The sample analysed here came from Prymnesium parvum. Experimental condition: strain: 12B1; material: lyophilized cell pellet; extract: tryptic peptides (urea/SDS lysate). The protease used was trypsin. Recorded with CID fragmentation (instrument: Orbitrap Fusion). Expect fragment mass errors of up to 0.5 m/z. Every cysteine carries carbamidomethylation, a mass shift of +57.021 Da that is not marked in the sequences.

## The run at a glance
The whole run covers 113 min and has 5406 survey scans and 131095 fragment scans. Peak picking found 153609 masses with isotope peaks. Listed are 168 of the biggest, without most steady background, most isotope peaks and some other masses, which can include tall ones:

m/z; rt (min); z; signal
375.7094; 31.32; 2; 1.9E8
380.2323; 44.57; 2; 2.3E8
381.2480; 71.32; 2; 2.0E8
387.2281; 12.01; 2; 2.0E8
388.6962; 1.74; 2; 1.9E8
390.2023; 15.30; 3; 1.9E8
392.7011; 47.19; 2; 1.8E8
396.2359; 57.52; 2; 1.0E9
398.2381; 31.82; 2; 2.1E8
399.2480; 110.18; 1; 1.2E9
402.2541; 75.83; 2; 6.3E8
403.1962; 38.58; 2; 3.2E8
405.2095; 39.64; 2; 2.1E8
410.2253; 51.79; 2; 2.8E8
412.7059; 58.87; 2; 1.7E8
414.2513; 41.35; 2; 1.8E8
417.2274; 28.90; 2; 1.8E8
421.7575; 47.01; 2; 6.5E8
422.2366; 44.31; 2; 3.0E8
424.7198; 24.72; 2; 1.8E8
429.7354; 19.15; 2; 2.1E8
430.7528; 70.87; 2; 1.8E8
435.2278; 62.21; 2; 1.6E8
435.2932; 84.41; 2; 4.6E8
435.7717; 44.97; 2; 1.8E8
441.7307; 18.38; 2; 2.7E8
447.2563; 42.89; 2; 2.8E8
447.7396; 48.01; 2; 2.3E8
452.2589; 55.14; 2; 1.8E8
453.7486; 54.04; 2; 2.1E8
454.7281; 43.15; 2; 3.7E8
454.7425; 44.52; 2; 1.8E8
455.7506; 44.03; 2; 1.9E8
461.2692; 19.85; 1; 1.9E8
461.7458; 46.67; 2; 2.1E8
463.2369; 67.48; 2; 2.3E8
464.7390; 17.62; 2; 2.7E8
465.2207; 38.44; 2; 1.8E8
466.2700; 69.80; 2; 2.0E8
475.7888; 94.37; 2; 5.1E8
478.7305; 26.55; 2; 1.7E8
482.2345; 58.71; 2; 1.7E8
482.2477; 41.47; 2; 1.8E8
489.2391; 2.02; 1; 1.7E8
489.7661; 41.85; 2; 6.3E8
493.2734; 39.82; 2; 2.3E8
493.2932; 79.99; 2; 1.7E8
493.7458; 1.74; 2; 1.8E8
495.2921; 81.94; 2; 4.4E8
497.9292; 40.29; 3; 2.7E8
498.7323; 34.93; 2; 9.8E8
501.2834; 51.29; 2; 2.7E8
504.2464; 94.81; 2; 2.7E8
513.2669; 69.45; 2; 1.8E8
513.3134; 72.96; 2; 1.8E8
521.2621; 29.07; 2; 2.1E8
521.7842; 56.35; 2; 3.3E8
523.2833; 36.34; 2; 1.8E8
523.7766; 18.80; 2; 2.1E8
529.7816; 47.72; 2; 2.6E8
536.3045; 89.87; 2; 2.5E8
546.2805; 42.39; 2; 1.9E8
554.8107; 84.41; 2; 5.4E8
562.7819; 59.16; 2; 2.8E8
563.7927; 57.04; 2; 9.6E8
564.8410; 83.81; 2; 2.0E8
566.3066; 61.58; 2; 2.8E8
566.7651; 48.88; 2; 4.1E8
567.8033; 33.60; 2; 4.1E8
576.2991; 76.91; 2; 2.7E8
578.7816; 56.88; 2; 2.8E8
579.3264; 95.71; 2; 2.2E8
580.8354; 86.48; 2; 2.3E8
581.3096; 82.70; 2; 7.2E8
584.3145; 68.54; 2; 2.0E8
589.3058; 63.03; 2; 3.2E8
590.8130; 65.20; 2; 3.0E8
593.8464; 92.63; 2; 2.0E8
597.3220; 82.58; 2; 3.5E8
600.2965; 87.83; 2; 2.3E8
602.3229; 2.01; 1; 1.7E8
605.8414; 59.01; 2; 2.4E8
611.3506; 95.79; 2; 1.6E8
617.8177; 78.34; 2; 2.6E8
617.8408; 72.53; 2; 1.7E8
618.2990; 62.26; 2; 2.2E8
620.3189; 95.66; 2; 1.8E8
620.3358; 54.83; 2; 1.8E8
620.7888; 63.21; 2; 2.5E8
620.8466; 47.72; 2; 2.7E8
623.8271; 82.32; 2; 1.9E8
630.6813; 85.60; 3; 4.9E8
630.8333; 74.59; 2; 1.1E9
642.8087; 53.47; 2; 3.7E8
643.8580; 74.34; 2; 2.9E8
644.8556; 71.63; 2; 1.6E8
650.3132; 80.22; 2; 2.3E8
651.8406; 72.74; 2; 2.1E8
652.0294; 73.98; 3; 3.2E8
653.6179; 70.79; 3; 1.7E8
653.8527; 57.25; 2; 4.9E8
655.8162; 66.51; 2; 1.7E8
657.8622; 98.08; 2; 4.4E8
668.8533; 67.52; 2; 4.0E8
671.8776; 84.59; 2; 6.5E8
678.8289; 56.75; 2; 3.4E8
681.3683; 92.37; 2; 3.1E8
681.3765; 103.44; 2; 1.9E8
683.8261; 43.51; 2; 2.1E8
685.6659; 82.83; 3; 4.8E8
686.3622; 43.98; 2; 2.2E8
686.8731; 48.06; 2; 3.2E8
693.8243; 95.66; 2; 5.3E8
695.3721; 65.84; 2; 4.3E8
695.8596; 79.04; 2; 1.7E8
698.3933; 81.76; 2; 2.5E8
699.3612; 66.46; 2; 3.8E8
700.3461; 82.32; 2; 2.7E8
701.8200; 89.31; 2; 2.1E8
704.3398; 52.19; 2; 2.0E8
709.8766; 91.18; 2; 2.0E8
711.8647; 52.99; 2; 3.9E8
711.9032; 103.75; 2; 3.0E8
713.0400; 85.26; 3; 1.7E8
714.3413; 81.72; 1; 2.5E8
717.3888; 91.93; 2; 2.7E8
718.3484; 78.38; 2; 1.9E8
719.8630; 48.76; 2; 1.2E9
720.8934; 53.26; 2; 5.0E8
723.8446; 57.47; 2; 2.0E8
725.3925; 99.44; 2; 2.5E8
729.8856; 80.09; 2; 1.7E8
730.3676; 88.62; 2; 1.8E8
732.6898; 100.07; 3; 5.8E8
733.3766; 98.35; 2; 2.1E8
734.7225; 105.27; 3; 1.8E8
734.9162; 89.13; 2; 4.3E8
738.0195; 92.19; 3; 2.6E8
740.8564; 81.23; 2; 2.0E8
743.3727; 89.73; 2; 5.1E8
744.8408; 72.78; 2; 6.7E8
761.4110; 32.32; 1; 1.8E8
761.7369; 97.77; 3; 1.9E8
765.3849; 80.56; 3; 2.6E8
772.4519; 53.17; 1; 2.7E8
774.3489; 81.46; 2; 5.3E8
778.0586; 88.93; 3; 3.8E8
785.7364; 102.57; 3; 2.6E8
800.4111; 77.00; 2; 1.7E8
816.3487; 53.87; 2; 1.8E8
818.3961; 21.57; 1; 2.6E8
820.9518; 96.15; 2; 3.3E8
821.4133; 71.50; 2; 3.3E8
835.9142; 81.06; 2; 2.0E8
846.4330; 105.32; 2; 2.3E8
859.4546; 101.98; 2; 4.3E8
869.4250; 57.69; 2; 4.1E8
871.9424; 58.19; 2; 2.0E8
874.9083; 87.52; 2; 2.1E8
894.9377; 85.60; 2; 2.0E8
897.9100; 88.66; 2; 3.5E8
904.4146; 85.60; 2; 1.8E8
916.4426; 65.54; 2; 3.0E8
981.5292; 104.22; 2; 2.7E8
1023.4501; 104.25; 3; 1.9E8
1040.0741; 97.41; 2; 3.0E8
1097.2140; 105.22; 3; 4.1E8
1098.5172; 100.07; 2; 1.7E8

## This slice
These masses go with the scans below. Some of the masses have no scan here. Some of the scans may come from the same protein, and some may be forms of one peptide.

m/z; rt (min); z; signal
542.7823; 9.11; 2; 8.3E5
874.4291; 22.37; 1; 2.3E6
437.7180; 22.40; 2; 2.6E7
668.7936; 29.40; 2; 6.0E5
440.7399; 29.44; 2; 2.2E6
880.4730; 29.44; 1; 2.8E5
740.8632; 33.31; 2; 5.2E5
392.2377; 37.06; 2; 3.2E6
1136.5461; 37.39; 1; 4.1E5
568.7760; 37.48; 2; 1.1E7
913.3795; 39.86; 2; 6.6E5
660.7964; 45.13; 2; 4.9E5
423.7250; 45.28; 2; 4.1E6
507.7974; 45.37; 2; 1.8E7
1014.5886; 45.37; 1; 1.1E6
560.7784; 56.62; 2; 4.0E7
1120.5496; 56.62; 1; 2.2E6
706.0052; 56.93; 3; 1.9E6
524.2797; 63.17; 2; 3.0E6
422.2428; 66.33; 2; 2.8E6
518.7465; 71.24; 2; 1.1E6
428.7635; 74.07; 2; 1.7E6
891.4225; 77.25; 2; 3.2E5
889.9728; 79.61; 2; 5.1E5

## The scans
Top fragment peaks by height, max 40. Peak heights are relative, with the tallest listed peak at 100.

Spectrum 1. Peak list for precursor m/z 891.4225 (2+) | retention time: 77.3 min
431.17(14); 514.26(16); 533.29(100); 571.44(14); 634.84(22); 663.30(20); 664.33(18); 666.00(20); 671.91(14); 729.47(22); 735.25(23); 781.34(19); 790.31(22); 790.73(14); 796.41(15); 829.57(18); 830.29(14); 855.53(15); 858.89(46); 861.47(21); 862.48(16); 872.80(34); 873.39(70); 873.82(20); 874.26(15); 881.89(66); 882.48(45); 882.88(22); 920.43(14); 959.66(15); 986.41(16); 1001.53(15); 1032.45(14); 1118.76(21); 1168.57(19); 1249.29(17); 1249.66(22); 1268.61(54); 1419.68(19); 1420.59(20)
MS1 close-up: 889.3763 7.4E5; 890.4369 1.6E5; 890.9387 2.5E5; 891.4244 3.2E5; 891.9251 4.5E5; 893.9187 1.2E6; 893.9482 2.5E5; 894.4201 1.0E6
Rank 1: unknown

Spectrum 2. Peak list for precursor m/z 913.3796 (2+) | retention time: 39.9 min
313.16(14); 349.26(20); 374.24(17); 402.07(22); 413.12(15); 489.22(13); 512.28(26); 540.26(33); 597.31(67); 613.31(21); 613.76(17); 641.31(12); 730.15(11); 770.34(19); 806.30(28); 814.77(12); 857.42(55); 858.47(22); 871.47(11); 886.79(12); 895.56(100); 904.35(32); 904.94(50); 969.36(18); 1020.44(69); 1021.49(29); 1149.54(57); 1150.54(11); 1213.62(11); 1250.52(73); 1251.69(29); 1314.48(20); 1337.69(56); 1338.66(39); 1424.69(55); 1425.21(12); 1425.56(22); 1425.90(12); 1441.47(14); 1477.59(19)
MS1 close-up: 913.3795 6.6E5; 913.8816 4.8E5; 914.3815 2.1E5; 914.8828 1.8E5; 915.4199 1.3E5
Rank 1: SGEQSSTEYDETYTTK [0.99]
Annotation:
ion	m/z
y3	349.26
y4	512.28
y5	613.31
y7	857.42
y8	1020.44
y9	1149.54
y10	1250.52
y11	1337.69
y12	1424.69
b4	402.07
b5	489.22
b8	806.30
b9	969.36
b12	1314.48
b13	1477.59
a4	374.24
precursor-H2O++	904.35
y7 isotope	858.47
y8 isotope	1021.49
y9 isotope	1150.54
y10 isotope	1251.69
y11 isotope	1338.66

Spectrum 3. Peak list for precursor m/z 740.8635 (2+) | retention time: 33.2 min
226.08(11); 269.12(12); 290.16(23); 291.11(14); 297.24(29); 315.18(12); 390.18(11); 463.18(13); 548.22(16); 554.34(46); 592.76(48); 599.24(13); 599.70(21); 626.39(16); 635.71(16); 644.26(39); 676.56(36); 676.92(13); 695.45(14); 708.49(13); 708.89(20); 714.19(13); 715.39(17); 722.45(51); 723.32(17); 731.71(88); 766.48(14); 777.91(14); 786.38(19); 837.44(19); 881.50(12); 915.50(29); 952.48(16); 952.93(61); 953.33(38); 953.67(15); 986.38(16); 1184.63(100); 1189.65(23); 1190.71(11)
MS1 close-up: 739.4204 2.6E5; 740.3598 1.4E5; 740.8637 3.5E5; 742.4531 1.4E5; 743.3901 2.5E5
Rank 1: AGPAPTAEAAPAAEEK [0.99]
Annotation:
ion	m/z
y6	644.26
y7	715.39
y8	786.38
y9	915.50
y10	986.38
y12	1184.63
y12++	592.76
y14++	676.92
b3	226.08
b4	297.24
b8	695.45
b9	766.48
b10	837.44
y6-H2O	626.39
b7-H2O	548.22
a4	269.12
precursor-H2O++	731.71

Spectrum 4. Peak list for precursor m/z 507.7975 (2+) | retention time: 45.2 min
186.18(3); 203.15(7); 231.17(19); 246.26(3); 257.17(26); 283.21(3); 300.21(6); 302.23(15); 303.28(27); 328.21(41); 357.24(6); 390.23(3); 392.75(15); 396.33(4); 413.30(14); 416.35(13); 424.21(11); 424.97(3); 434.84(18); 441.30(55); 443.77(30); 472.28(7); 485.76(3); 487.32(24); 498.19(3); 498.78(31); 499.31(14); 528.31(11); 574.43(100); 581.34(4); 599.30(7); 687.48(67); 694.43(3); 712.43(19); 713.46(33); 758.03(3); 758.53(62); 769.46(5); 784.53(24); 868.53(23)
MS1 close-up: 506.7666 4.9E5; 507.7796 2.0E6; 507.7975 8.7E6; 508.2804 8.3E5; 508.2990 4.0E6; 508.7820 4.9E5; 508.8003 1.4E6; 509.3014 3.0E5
Rank 1: AGQAISAIGVK [0.99]
Annotation:
ion	m/z
y2	246.26
y3	303.28
y4	416.35
y5	487.32
y6	574.43
y7	687.48
y8	758.53
y9++	443.77
y10++	472.28
b3	257.17
b4	328.21
b5	441.30
b6	528.31
b7	599.30
b8	712.43
b9	769.46
b10	868.53
y9-H2O++	434.84
b5-NH3	424.21
b7-H2O	581.34
b8-H2O	694.43
a4	300.21
a5	413.30
precursor-H2O++	498.78

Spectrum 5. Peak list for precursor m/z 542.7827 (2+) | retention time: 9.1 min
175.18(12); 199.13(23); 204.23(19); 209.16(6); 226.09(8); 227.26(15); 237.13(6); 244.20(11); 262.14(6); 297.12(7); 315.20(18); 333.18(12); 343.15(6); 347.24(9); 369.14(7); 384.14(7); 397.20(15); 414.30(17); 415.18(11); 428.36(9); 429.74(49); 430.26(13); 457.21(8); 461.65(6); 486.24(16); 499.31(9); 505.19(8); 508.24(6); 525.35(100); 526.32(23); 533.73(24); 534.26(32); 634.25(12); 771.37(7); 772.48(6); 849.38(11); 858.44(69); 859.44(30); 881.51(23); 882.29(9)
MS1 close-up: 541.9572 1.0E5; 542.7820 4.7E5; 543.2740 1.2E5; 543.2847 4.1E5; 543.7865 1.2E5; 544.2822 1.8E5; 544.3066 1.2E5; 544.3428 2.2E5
Rank 1: IISHETAEGK [0.99]
Annotation:
ion	m/z
y2	204.23
y3	333.18
y5	505.19
y6	634.25
y7	771.37
y8	858.44
y8++	429.74
y9++	486.24
b2	227.26
b8	881.51
y3-H2O	315.20
y5-H2O++	244.20
b2-H2O	209.16
a2	199.13
precursor-H2O++	534.26
y8 isotope	859.44

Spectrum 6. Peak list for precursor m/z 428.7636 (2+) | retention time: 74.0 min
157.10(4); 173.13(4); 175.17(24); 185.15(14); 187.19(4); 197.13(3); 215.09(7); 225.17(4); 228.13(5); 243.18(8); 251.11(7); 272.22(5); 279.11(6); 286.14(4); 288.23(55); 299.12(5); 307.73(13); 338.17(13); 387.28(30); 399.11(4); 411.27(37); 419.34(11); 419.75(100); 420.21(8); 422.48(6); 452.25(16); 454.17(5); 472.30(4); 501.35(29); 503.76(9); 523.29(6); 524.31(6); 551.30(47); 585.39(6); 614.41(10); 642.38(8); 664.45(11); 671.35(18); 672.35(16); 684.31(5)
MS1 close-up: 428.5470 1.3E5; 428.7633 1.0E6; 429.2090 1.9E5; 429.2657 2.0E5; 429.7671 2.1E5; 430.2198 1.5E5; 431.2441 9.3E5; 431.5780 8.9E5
Rank 1: ELLNVLR [0.85]
Annotation:
ion	m/z
y1	175.17
y2	288.23
y3	387.28
y4	501.35
y5	614.41
y5++	307.73
b2	243.18
y1-H2O	157.10
b2-H2O	225.17
b3-H2O	338.17
b4-H2O	452.25
b5-H2O	551.30
b6-H2O	664.45
a2	215.09
precursor-H2O++	419.75

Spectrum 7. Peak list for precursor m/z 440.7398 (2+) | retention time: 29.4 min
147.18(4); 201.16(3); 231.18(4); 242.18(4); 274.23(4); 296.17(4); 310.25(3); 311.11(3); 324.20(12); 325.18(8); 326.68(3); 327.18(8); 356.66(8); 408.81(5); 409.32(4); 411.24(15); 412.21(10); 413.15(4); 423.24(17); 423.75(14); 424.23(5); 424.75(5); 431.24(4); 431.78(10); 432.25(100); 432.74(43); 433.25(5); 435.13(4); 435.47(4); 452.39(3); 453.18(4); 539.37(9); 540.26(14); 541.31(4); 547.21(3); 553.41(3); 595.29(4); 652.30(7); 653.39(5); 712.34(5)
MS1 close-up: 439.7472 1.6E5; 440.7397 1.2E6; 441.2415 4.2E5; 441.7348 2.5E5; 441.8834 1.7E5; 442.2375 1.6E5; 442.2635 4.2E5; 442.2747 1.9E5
Rank 1: EVIQTYK [0.99]
Annotation:
ion	m/z
y1	147.18
y2	310.25
y3	411.24
y4	539.37
y5	652.30
y5++	327.18
b3-H2O	324.20
b4-H2O	452.39
b4-NH3	453.18
b5-H2O	553.41
a2	201.16
precursor-H2O++	431.78

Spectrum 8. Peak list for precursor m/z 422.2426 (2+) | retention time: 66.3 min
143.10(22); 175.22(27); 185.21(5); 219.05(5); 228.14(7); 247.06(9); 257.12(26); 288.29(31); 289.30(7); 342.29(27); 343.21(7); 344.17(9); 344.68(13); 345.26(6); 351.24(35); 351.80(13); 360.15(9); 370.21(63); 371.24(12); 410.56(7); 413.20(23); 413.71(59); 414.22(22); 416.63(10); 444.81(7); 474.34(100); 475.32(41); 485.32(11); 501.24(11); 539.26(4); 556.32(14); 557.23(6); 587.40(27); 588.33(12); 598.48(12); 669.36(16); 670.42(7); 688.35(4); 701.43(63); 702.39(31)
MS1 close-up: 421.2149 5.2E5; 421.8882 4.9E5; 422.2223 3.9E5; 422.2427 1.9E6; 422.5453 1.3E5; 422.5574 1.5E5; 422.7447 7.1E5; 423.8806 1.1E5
Rank 1: AANLWLR [0.85]
Annotation:
ion	m/z
y1	175.22
y2	288.29
y3	474.34
y4	587.40
y5	701.43
y5++	351.24
b2	143.10
b3	257.12
b4	370.21
b5	556.32
b6	669.36
b5-NH3	539.26
a4	342.29
precursor-H2O++	413.20
b4 isotope	371.24
y3 isotope	475.32
b5 isotope	557.23
y4 isotope	588.33
b6 isotope	670.42
y5 isotope	702.39

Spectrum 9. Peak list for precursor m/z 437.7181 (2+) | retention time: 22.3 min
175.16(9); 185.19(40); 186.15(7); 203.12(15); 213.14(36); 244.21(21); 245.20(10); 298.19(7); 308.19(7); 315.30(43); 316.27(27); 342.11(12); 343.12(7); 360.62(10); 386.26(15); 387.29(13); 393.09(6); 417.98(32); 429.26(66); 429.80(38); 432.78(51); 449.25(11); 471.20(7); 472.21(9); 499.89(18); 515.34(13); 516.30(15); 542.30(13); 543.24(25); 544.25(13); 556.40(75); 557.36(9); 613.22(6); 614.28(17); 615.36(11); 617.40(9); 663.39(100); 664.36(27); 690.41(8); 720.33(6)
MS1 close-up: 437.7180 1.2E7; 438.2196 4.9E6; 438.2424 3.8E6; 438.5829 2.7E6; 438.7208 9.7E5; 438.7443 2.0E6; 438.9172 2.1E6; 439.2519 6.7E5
Rank 1: EMVEAAPK [0.99]
Annotation:
ion	m/z
y2	244.21
y3	315.30
y4	386.26
y5	515.34
y3-NH3	298.19
b3-H2O	342.11
b4-H2O	471.20
b5-H2O	542.30
b6-H2O	613.22
y6 or b6-NH3	614.28

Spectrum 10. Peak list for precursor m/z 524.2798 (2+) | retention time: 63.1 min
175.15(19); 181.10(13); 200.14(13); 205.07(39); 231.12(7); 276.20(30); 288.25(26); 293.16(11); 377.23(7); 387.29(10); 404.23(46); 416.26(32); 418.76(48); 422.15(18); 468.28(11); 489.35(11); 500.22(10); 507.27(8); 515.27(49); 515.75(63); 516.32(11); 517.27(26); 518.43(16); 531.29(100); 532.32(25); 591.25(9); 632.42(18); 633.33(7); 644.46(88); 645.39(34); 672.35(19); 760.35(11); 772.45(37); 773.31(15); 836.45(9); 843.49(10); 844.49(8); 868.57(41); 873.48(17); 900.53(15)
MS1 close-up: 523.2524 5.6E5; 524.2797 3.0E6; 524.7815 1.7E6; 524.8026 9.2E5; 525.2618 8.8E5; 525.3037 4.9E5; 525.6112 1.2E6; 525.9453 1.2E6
Rank 1: FGAQLDQIR [0.99]
Annotation:
ion	m/z
y1	175.15
y2	288.25
y3	416.26
y4	531.29
y5	644.46
y6	772.45
y7	843.49
y8	900.53
b2	205.07
b3	276.20
b4	404.23
b5	517.27
b6	632.42
b7	760.35
b8	873.48
b5-NH3	500.22
a5	489.35
precursor-H2O++	515.27
y4 isotope	532.32
b6 isotope	633.33
y5 isotope	645.39
y6 isotope	773.31

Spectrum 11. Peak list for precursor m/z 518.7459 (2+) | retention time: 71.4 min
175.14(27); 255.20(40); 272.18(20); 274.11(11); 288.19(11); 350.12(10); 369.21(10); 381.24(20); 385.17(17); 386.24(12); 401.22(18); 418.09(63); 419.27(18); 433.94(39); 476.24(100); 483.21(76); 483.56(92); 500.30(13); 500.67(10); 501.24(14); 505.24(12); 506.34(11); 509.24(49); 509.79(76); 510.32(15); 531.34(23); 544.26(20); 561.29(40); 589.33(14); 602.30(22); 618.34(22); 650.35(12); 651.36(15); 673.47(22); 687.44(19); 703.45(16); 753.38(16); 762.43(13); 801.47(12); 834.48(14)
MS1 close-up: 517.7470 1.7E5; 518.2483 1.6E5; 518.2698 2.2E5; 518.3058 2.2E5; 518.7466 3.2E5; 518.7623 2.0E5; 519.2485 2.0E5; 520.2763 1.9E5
Rank 1: SDMNIGMLR [0.99]
Annotation:
ion	m/z
y2	288.19
y3	419.27
y4	476.24
y5	589.33
y6	703.45
y7	834.48
y7++	418.09
b5	561.29
b6	618.34
y3-H2O	401.22
b5-NH3	544.26
y1 or a2	175.14
precursor-H2O++	509.79

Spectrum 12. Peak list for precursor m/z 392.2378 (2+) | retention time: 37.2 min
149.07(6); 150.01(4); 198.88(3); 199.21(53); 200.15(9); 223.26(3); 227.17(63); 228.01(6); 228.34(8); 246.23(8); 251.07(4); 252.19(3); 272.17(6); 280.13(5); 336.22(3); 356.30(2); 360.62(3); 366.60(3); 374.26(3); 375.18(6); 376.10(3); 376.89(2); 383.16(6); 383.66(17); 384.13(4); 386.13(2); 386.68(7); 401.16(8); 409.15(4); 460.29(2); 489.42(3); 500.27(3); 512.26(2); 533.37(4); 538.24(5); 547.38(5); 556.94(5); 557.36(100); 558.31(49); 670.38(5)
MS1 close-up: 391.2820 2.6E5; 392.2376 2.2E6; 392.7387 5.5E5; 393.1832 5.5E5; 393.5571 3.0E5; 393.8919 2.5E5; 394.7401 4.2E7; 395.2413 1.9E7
Rank 1: IIGVEPR [0.98]
Annotation:
ion	m/z
y2	272.17
y3	401.16
y4	500.27
y5	557.36
y6	670.38
b2	227.17
b5	512.26
a2	199.21
y5 isotope	558.31

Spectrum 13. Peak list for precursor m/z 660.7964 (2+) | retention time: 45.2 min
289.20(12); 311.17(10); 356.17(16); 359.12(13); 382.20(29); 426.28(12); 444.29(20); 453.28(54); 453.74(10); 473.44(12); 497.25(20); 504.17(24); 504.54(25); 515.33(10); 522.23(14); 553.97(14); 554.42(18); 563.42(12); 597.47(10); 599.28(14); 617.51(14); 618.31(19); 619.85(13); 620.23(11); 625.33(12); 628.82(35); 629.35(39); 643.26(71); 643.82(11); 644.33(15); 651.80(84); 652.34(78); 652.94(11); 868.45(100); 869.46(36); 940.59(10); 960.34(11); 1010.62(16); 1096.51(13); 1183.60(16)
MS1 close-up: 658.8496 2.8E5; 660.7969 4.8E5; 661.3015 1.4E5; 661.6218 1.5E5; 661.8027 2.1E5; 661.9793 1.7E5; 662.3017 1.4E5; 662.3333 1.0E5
Rank 1: HSMM[Oxidation]DNLDTLK [0.80] or HSM[Oxidation]MDNLDTLK [0.15]
The peaks do not settle the modification site.
Annotation (best match):
ion	m/z
y9	1096.51
y10	1183.60
b3	356.17
b5	618.31
b8	960.34
precursor-H2O++	651.80

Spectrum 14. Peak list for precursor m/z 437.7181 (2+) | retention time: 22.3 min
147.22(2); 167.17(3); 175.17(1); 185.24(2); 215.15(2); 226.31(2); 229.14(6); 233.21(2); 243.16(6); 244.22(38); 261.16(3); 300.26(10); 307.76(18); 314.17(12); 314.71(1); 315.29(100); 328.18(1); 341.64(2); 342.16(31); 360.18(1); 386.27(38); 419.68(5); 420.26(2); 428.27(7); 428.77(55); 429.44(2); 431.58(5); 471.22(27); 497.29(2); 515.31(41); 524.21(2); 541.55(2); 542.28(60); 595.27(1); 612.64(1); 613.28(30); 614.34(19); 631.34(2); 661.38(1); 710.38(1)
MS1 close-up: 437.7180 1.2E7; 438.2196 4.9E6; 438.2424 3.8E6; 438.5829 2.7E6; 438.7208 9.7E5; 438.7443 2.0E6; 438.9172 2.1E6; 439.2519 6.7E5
The same precursor as scan 9 and at about the same time. The peaks in common include that scan's y2, y3, y4 and y5.
Rank 1: EMVEAAPK [0.99]
Annotation:
ion	m/z
y1	147.22
y2	244.22
y3	315.29
y4	386.27
y5	515.31
y6++	307.76
b2	261.16
b3	360.18
b6	631.34
y2-H2O	226.31
y5-H2O	497.29
b2-H2O	243.16
b3-H2O	342.16
b4-H2O	471.22
b5-H2O	542.28
b6-H2O	613.28
b7-H2O	710.38
a2	233.21
precursor-H2O++	428.77

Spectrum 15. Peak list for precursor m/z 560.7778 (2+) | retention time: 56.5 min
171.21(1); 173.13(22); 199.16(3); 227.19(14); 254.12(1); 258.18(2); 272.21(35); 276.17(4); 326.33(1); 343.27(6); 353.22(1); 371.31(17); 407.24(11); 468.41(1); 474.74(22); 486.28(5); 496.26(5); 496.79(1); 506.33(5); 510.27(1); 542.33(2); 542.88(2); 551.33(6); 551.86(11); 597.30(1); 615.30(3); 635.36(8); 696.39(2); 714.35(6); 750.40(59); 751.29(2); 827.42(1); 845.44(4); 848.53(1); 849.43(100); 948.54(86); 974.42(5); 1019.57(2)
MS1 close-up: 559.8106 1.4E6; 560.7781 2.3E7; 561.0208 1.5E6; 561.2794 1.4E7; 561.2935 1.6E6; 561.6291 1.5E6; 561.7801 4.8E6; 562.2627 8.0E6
Rank 1: TAVVDEVMEK [0.99]
Annotation:
ion	m/z
y2	276.17
y3	407.24
y4	506.33
y5	635.36
y6	750.40
y7	849.43
y8	948.54
y8++	474.74
b2	173.13
b3	272.21
b4	371.31
b5	486.28
b6	615.30
b7	714.35
b8	845.44
b9	974.42
b4-H2O	353.22
b6-H2O	597.30
b7-H2O	696.39
b8-H2O	827.42
a4	343.27
precursor-H2O++	551.86
y6 isotope	751.29

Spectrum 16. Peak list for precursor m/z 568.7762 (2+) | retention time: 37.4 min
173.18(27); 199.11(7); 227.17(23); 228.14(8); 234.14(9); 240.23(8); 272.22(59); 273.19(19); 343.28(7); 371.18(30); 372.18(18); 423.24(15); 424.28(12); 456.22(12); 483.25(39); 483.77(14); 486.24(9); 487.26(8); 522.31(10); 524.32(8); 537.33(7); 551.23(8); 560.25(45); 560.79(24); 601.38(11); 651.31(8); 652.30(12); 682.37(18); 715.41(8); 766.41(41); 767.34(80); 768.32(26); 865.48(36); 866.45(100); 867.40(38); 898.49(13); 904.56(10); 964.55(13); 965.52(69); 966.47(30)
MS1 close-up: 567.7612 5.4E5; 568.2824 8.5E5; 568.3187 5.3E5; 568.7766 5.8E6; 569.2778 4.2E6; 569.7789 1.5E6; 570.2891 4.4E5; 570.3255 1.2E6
Relative to scan 15, the neutral mass is about 16.00 Da heavier. Recurring here: that scan's b2, b3, b4 and b5. Shifted by that mass: scan 15's y3 to 423.24, y4 to 522.31, y5 to 651.31, y6 to 766.41, y7 to 865.48.
Rank 1: TAVVDEVM[Oxidation]EK [0.99]
Annotation:
ion	m/z
y3	423.24
y4	522.31
y5	651.31
y6	766.41
y7	865.48
y8	964.55
b2	173.18
b3	272.22
b4	371.18
b5	486.24
a4	343.28
precursor-H2O++	560.25

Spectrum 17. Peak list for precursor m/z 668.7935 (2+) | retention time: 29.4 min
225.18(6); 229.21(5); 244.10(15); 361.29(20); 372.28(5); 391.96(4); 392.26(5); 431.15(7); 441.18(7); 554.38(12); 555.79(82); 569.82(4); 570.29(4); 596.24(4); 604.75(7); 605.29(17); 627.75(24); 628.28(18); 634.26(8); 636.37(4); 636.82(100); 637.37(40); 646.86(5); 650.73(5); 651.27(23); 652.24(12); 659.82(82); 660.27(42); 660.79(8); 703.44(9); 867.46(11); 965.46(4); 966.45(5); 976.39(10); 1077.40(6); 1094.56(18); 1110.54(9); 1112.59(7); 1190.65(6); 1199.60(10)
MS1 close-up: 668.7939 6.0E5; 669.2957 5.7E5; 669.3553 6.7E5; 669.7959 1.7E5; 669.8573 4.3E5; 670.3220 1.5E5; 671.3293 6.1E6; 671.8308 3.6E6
Rank 1: HSM[Oxidation]M[Oxidation]DNLDTLK [0.99]
Annotation:
ion	m/z
y3	361.29
y6	703.44
y8	965.46
y9	1112.59
y10	1199.60
b2	225.18
b3	372.28
b5	634.26
b8	976.39
b9	1077.40
b10	1190.65
y9-H2O	1094.56
precursor-H2O++	659.82

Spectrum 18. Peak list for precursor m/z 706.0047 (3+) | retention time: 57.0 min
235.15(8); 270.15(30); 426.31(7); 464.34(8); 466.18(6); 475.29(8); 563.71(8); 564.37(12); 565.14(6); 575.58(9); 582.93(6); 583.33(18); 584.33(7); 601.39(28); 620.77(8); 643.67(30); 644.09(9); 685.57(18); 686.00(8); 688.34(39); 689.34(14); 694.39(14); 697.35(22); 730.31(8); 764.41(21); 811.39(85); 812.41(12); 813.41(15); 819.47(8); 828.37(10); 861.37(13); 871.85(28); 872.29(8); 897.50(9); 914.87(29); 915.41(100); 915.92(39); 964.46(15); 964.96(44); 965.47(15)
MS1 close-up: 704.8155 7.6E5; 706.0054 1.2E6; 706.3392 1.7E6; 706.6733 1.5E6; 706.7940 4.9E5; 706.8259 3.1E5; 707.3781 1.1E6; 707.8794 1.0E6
Rank 1: TSVSSQDLEELHASSAGAQAK [0.90]
Annotation:
ion	m/z
y10++	464.34
y16++	828.37
y17++	871.85
y18++	915.41
y19++	964.96
y19+++	643.67
y14-H2O++	697.35
b3-H2O	270.15
b7-NH3	688.34
b7-NH3 isotope	689.34

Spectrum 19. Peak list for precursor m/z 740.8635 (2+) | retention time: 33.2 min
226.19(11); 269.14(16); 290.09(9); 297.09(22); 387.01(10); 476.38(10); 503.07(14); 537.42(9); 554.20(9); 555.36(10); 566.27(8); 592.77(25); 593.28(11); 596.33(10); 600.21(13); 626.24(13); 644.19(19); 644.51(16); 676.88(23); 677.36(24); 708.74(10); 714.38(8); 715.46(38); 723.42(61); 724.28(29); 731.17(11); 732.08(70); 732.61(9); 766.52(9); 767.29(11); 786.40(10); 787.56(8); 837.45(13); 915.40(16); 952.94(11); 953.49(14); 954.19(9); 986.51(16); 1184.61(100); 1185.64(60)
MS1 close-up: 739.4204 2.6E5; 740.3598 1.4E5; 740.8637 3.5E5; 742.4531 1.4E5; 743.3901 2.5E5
The same precursor as scan 3 and at about the same time. Recurring here: that scan's y6, y7, y8, y9, y10, y12, y12++ and y14++.
Rank 1: AGPAPTAEAAPAAEEK [0.99]
Annotation:
ion	m/z
y4	476.38
y6	644.19
y7	715.46
y8	786.40
y9	915.40
y10	986.51
y12	1184.61
y12++	592.77
y14++	676.88
b3	226.19
b4	297.09
b7	566.27
b9	766.52
b10	837.45
b8-H2O	677.36
a4	269.14
precursor-H2O++	732.08
y12 isotope	1185.64

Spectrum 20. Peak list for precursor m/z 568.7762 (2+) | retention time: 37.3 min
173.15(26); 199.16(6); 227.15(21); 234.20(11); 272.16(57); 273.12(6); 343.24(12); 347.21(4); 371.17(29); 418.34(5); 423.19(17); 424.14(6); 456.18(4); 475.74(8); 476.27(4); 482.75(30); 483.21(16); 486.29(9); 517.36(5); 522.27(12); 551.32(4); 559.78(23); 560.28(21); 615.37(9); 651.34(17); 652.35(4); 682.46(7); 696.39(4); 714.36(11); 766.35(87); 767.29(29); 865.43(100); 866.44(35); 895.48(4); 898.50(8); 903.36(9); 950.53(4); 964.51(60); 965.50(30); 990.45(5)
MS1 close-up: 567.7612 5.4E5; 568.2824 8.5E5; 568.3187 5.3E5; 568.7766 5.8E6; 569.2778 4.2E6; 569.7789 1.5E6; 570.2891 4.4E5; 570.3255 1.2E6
The same precursor as scan 16 and at about the same time. Recurring here: scan 16's b4, b5, y3, y4, y5, y6, y7 and y8.
Rank 1: TAVVDEVM[Oxidation]EK [0.99]
Annotation:
ion	m/z
y3	423.19
y4	522.27
y5	651.34
y6	766.35
y7	865.43
y8	964.51
y8++	482.75
b2	173.15
b3	272.16
b4	371.17
b5	486.29
b6	615.37
b7	714.36
b9	990.45
b7-H2O	696.39
a4	343.24
precursor-H2O++	559.78
y3 isotope	424.14
y5 isotope	652.35
y6 isotope	767.29
y7 isotope	866.44
y8 isotope	965.50

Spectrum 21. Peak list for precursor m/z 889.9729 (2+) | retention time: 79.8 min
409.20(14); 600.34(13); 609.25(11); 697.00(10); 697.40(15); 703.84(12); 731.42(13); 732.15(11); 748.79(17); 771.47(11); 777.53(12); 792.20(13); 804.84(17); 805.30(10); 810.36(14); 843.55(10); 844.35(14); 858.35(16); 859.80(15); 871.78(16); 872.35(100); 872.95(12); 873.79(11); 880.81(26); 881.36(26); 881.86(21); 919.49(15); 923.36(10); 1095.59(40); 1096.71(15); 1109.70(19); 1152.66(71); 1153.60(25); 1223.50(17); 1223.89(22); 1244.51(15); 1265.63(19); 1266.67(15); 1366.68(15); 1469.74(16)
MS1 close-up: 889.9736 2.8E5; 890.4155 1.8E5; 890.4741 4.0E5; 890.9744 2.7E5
Rank 1: AVLETLGPEHNNLLMK [0.90]
Annotation:
ion	m/z
y9	1095.59
y10	1152.66
y11	1265.63
y12	1366.68
y14++	804.84
y5-H2O	600.34
b6-H2O	609.25
precursor-H2O++	880.81
y9 isotope	1096.71
y10 isotope	1153.60
y11 isotope	1266.67

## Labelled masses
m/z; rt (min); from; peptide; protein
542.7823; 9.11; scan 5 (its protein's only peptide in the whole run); IISHETAEGK; ABM domain-containing protein (A0AB34IPX2) (rests on one peptide)
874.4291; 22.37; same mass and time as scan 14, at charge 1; EMVEAAPK; Uncharacterized protein (A0AB34JKY8)
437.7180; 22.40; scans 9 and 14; EMVEAAPK; Uncharacterized protein (A0AB34JKY8)
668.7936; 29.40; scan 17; HSM[Oxidation]M[Oxidation]DNLDTLK; V-type proton ATPase proteolipid subunit (A0AB34JVU0)
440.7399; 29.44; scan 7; EVIQTYK; Metalloendopeptidase (A0AB34JNE4)
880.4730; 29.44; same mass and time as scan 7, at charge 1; EVIQTYK; Metalloendopeptidase (A0AB34JNE4)
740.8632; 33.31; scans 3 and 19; AGPAPTAEAAPAAEEK; Uncharacterized protein (A0AB34JKY8)
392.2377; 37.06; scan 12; IIGVEPR; Serine racemase (A0AB34J9U8)
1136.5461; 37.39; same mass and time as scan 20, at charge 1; TAVVDEVM[Oxidation]EK; Uncharacterized protein (A0AB34JKY8)
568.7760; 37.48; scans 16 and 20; TAVVDEVM[Oxidation]EK; Uncharacterized protein (A0AB34JKY8)
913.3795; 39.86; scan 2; SGEQSSTEYDETYTTK; Transmembrane protein (A0AB34IKT6)
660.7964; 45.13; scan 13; HSMM[Oxidation]DNLDTLK (site uncertain); V-type proton ATPase proteolipid subunit (A0AB34JVU0)
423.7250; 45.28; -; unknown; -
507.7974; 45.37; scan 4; AGQAISAIGVK; V-type proton ATPase proteolipid subunit (A0AB34JVU0)
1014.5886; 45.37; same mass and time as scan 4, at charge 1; AGQAISAIGVK; V-type proton ATPase proteolipid subunit (A0AB34JVU0)
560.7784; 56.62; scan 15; TAVVDEVMEK; Uncharacterized protein (A0AB34JKY8)
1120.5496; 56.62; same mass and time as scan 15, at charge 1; TAVVDEVMEK; Uncharacterized protein (A0AB34JKY8)
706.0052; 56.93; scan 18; TSVSSQDLEELHASSAGAQAK; Transmembrane protein (A0AB34IKT6)
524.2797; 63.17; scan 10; FGAQLDQIR; Metalloendopeptidase (A0AB34JNE4)
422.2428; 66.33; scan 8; AANLWLR; Metalloendopeptidase (A0AB34JNE4)
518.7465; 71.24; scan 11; SDMNIGMLR; Metalloendopeptidase (A0AB34JNE4)
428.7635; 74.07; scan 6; ELLNVLR; -
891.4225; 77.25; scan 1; unknown; -
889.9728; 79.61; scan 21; AVLETLGPEHNNLLMK; Serine racemase (A0AB34J9U8)

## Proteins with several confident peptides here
- Scans 2 and 18: 2 peptides of Transmembrane protein (AB1Y20_011772, A0AB34IKT6). These scans cover residues 291-306 and 323-343 of its 346 residues.
- Scans 3, 9, 14, 15, 16, 19 and 20: 3 peptides of Uncharacterized protein (AB1Y20_021241, A0AB34JKY8). These scans cover residues 37-46, 82-97 and 132-139 of its 167 residues.
- Scans 4, 13 and 17: 2 peptides of V-type proton ATPase proteolipid subunit (AB1Y20_019944, A0AB34JVU0). These scans cover residues 52-62 and 97-107 of its 196 residues.
- Scans 7, 8, 10 and 11: 4 peptides of Metalloendopeptidase (AB1Y20_018467, A0AB34JNE4). These scans cover residues 30-38, 217-223, 477-485 and 521-527 of its 568 residues.
- Scans 12 and 21: 2 peptides of Serine racemase (AB1Y20_002161, A0AB34J9U8). These scans cover residues 239-245 and 419-434 of its 457 residues.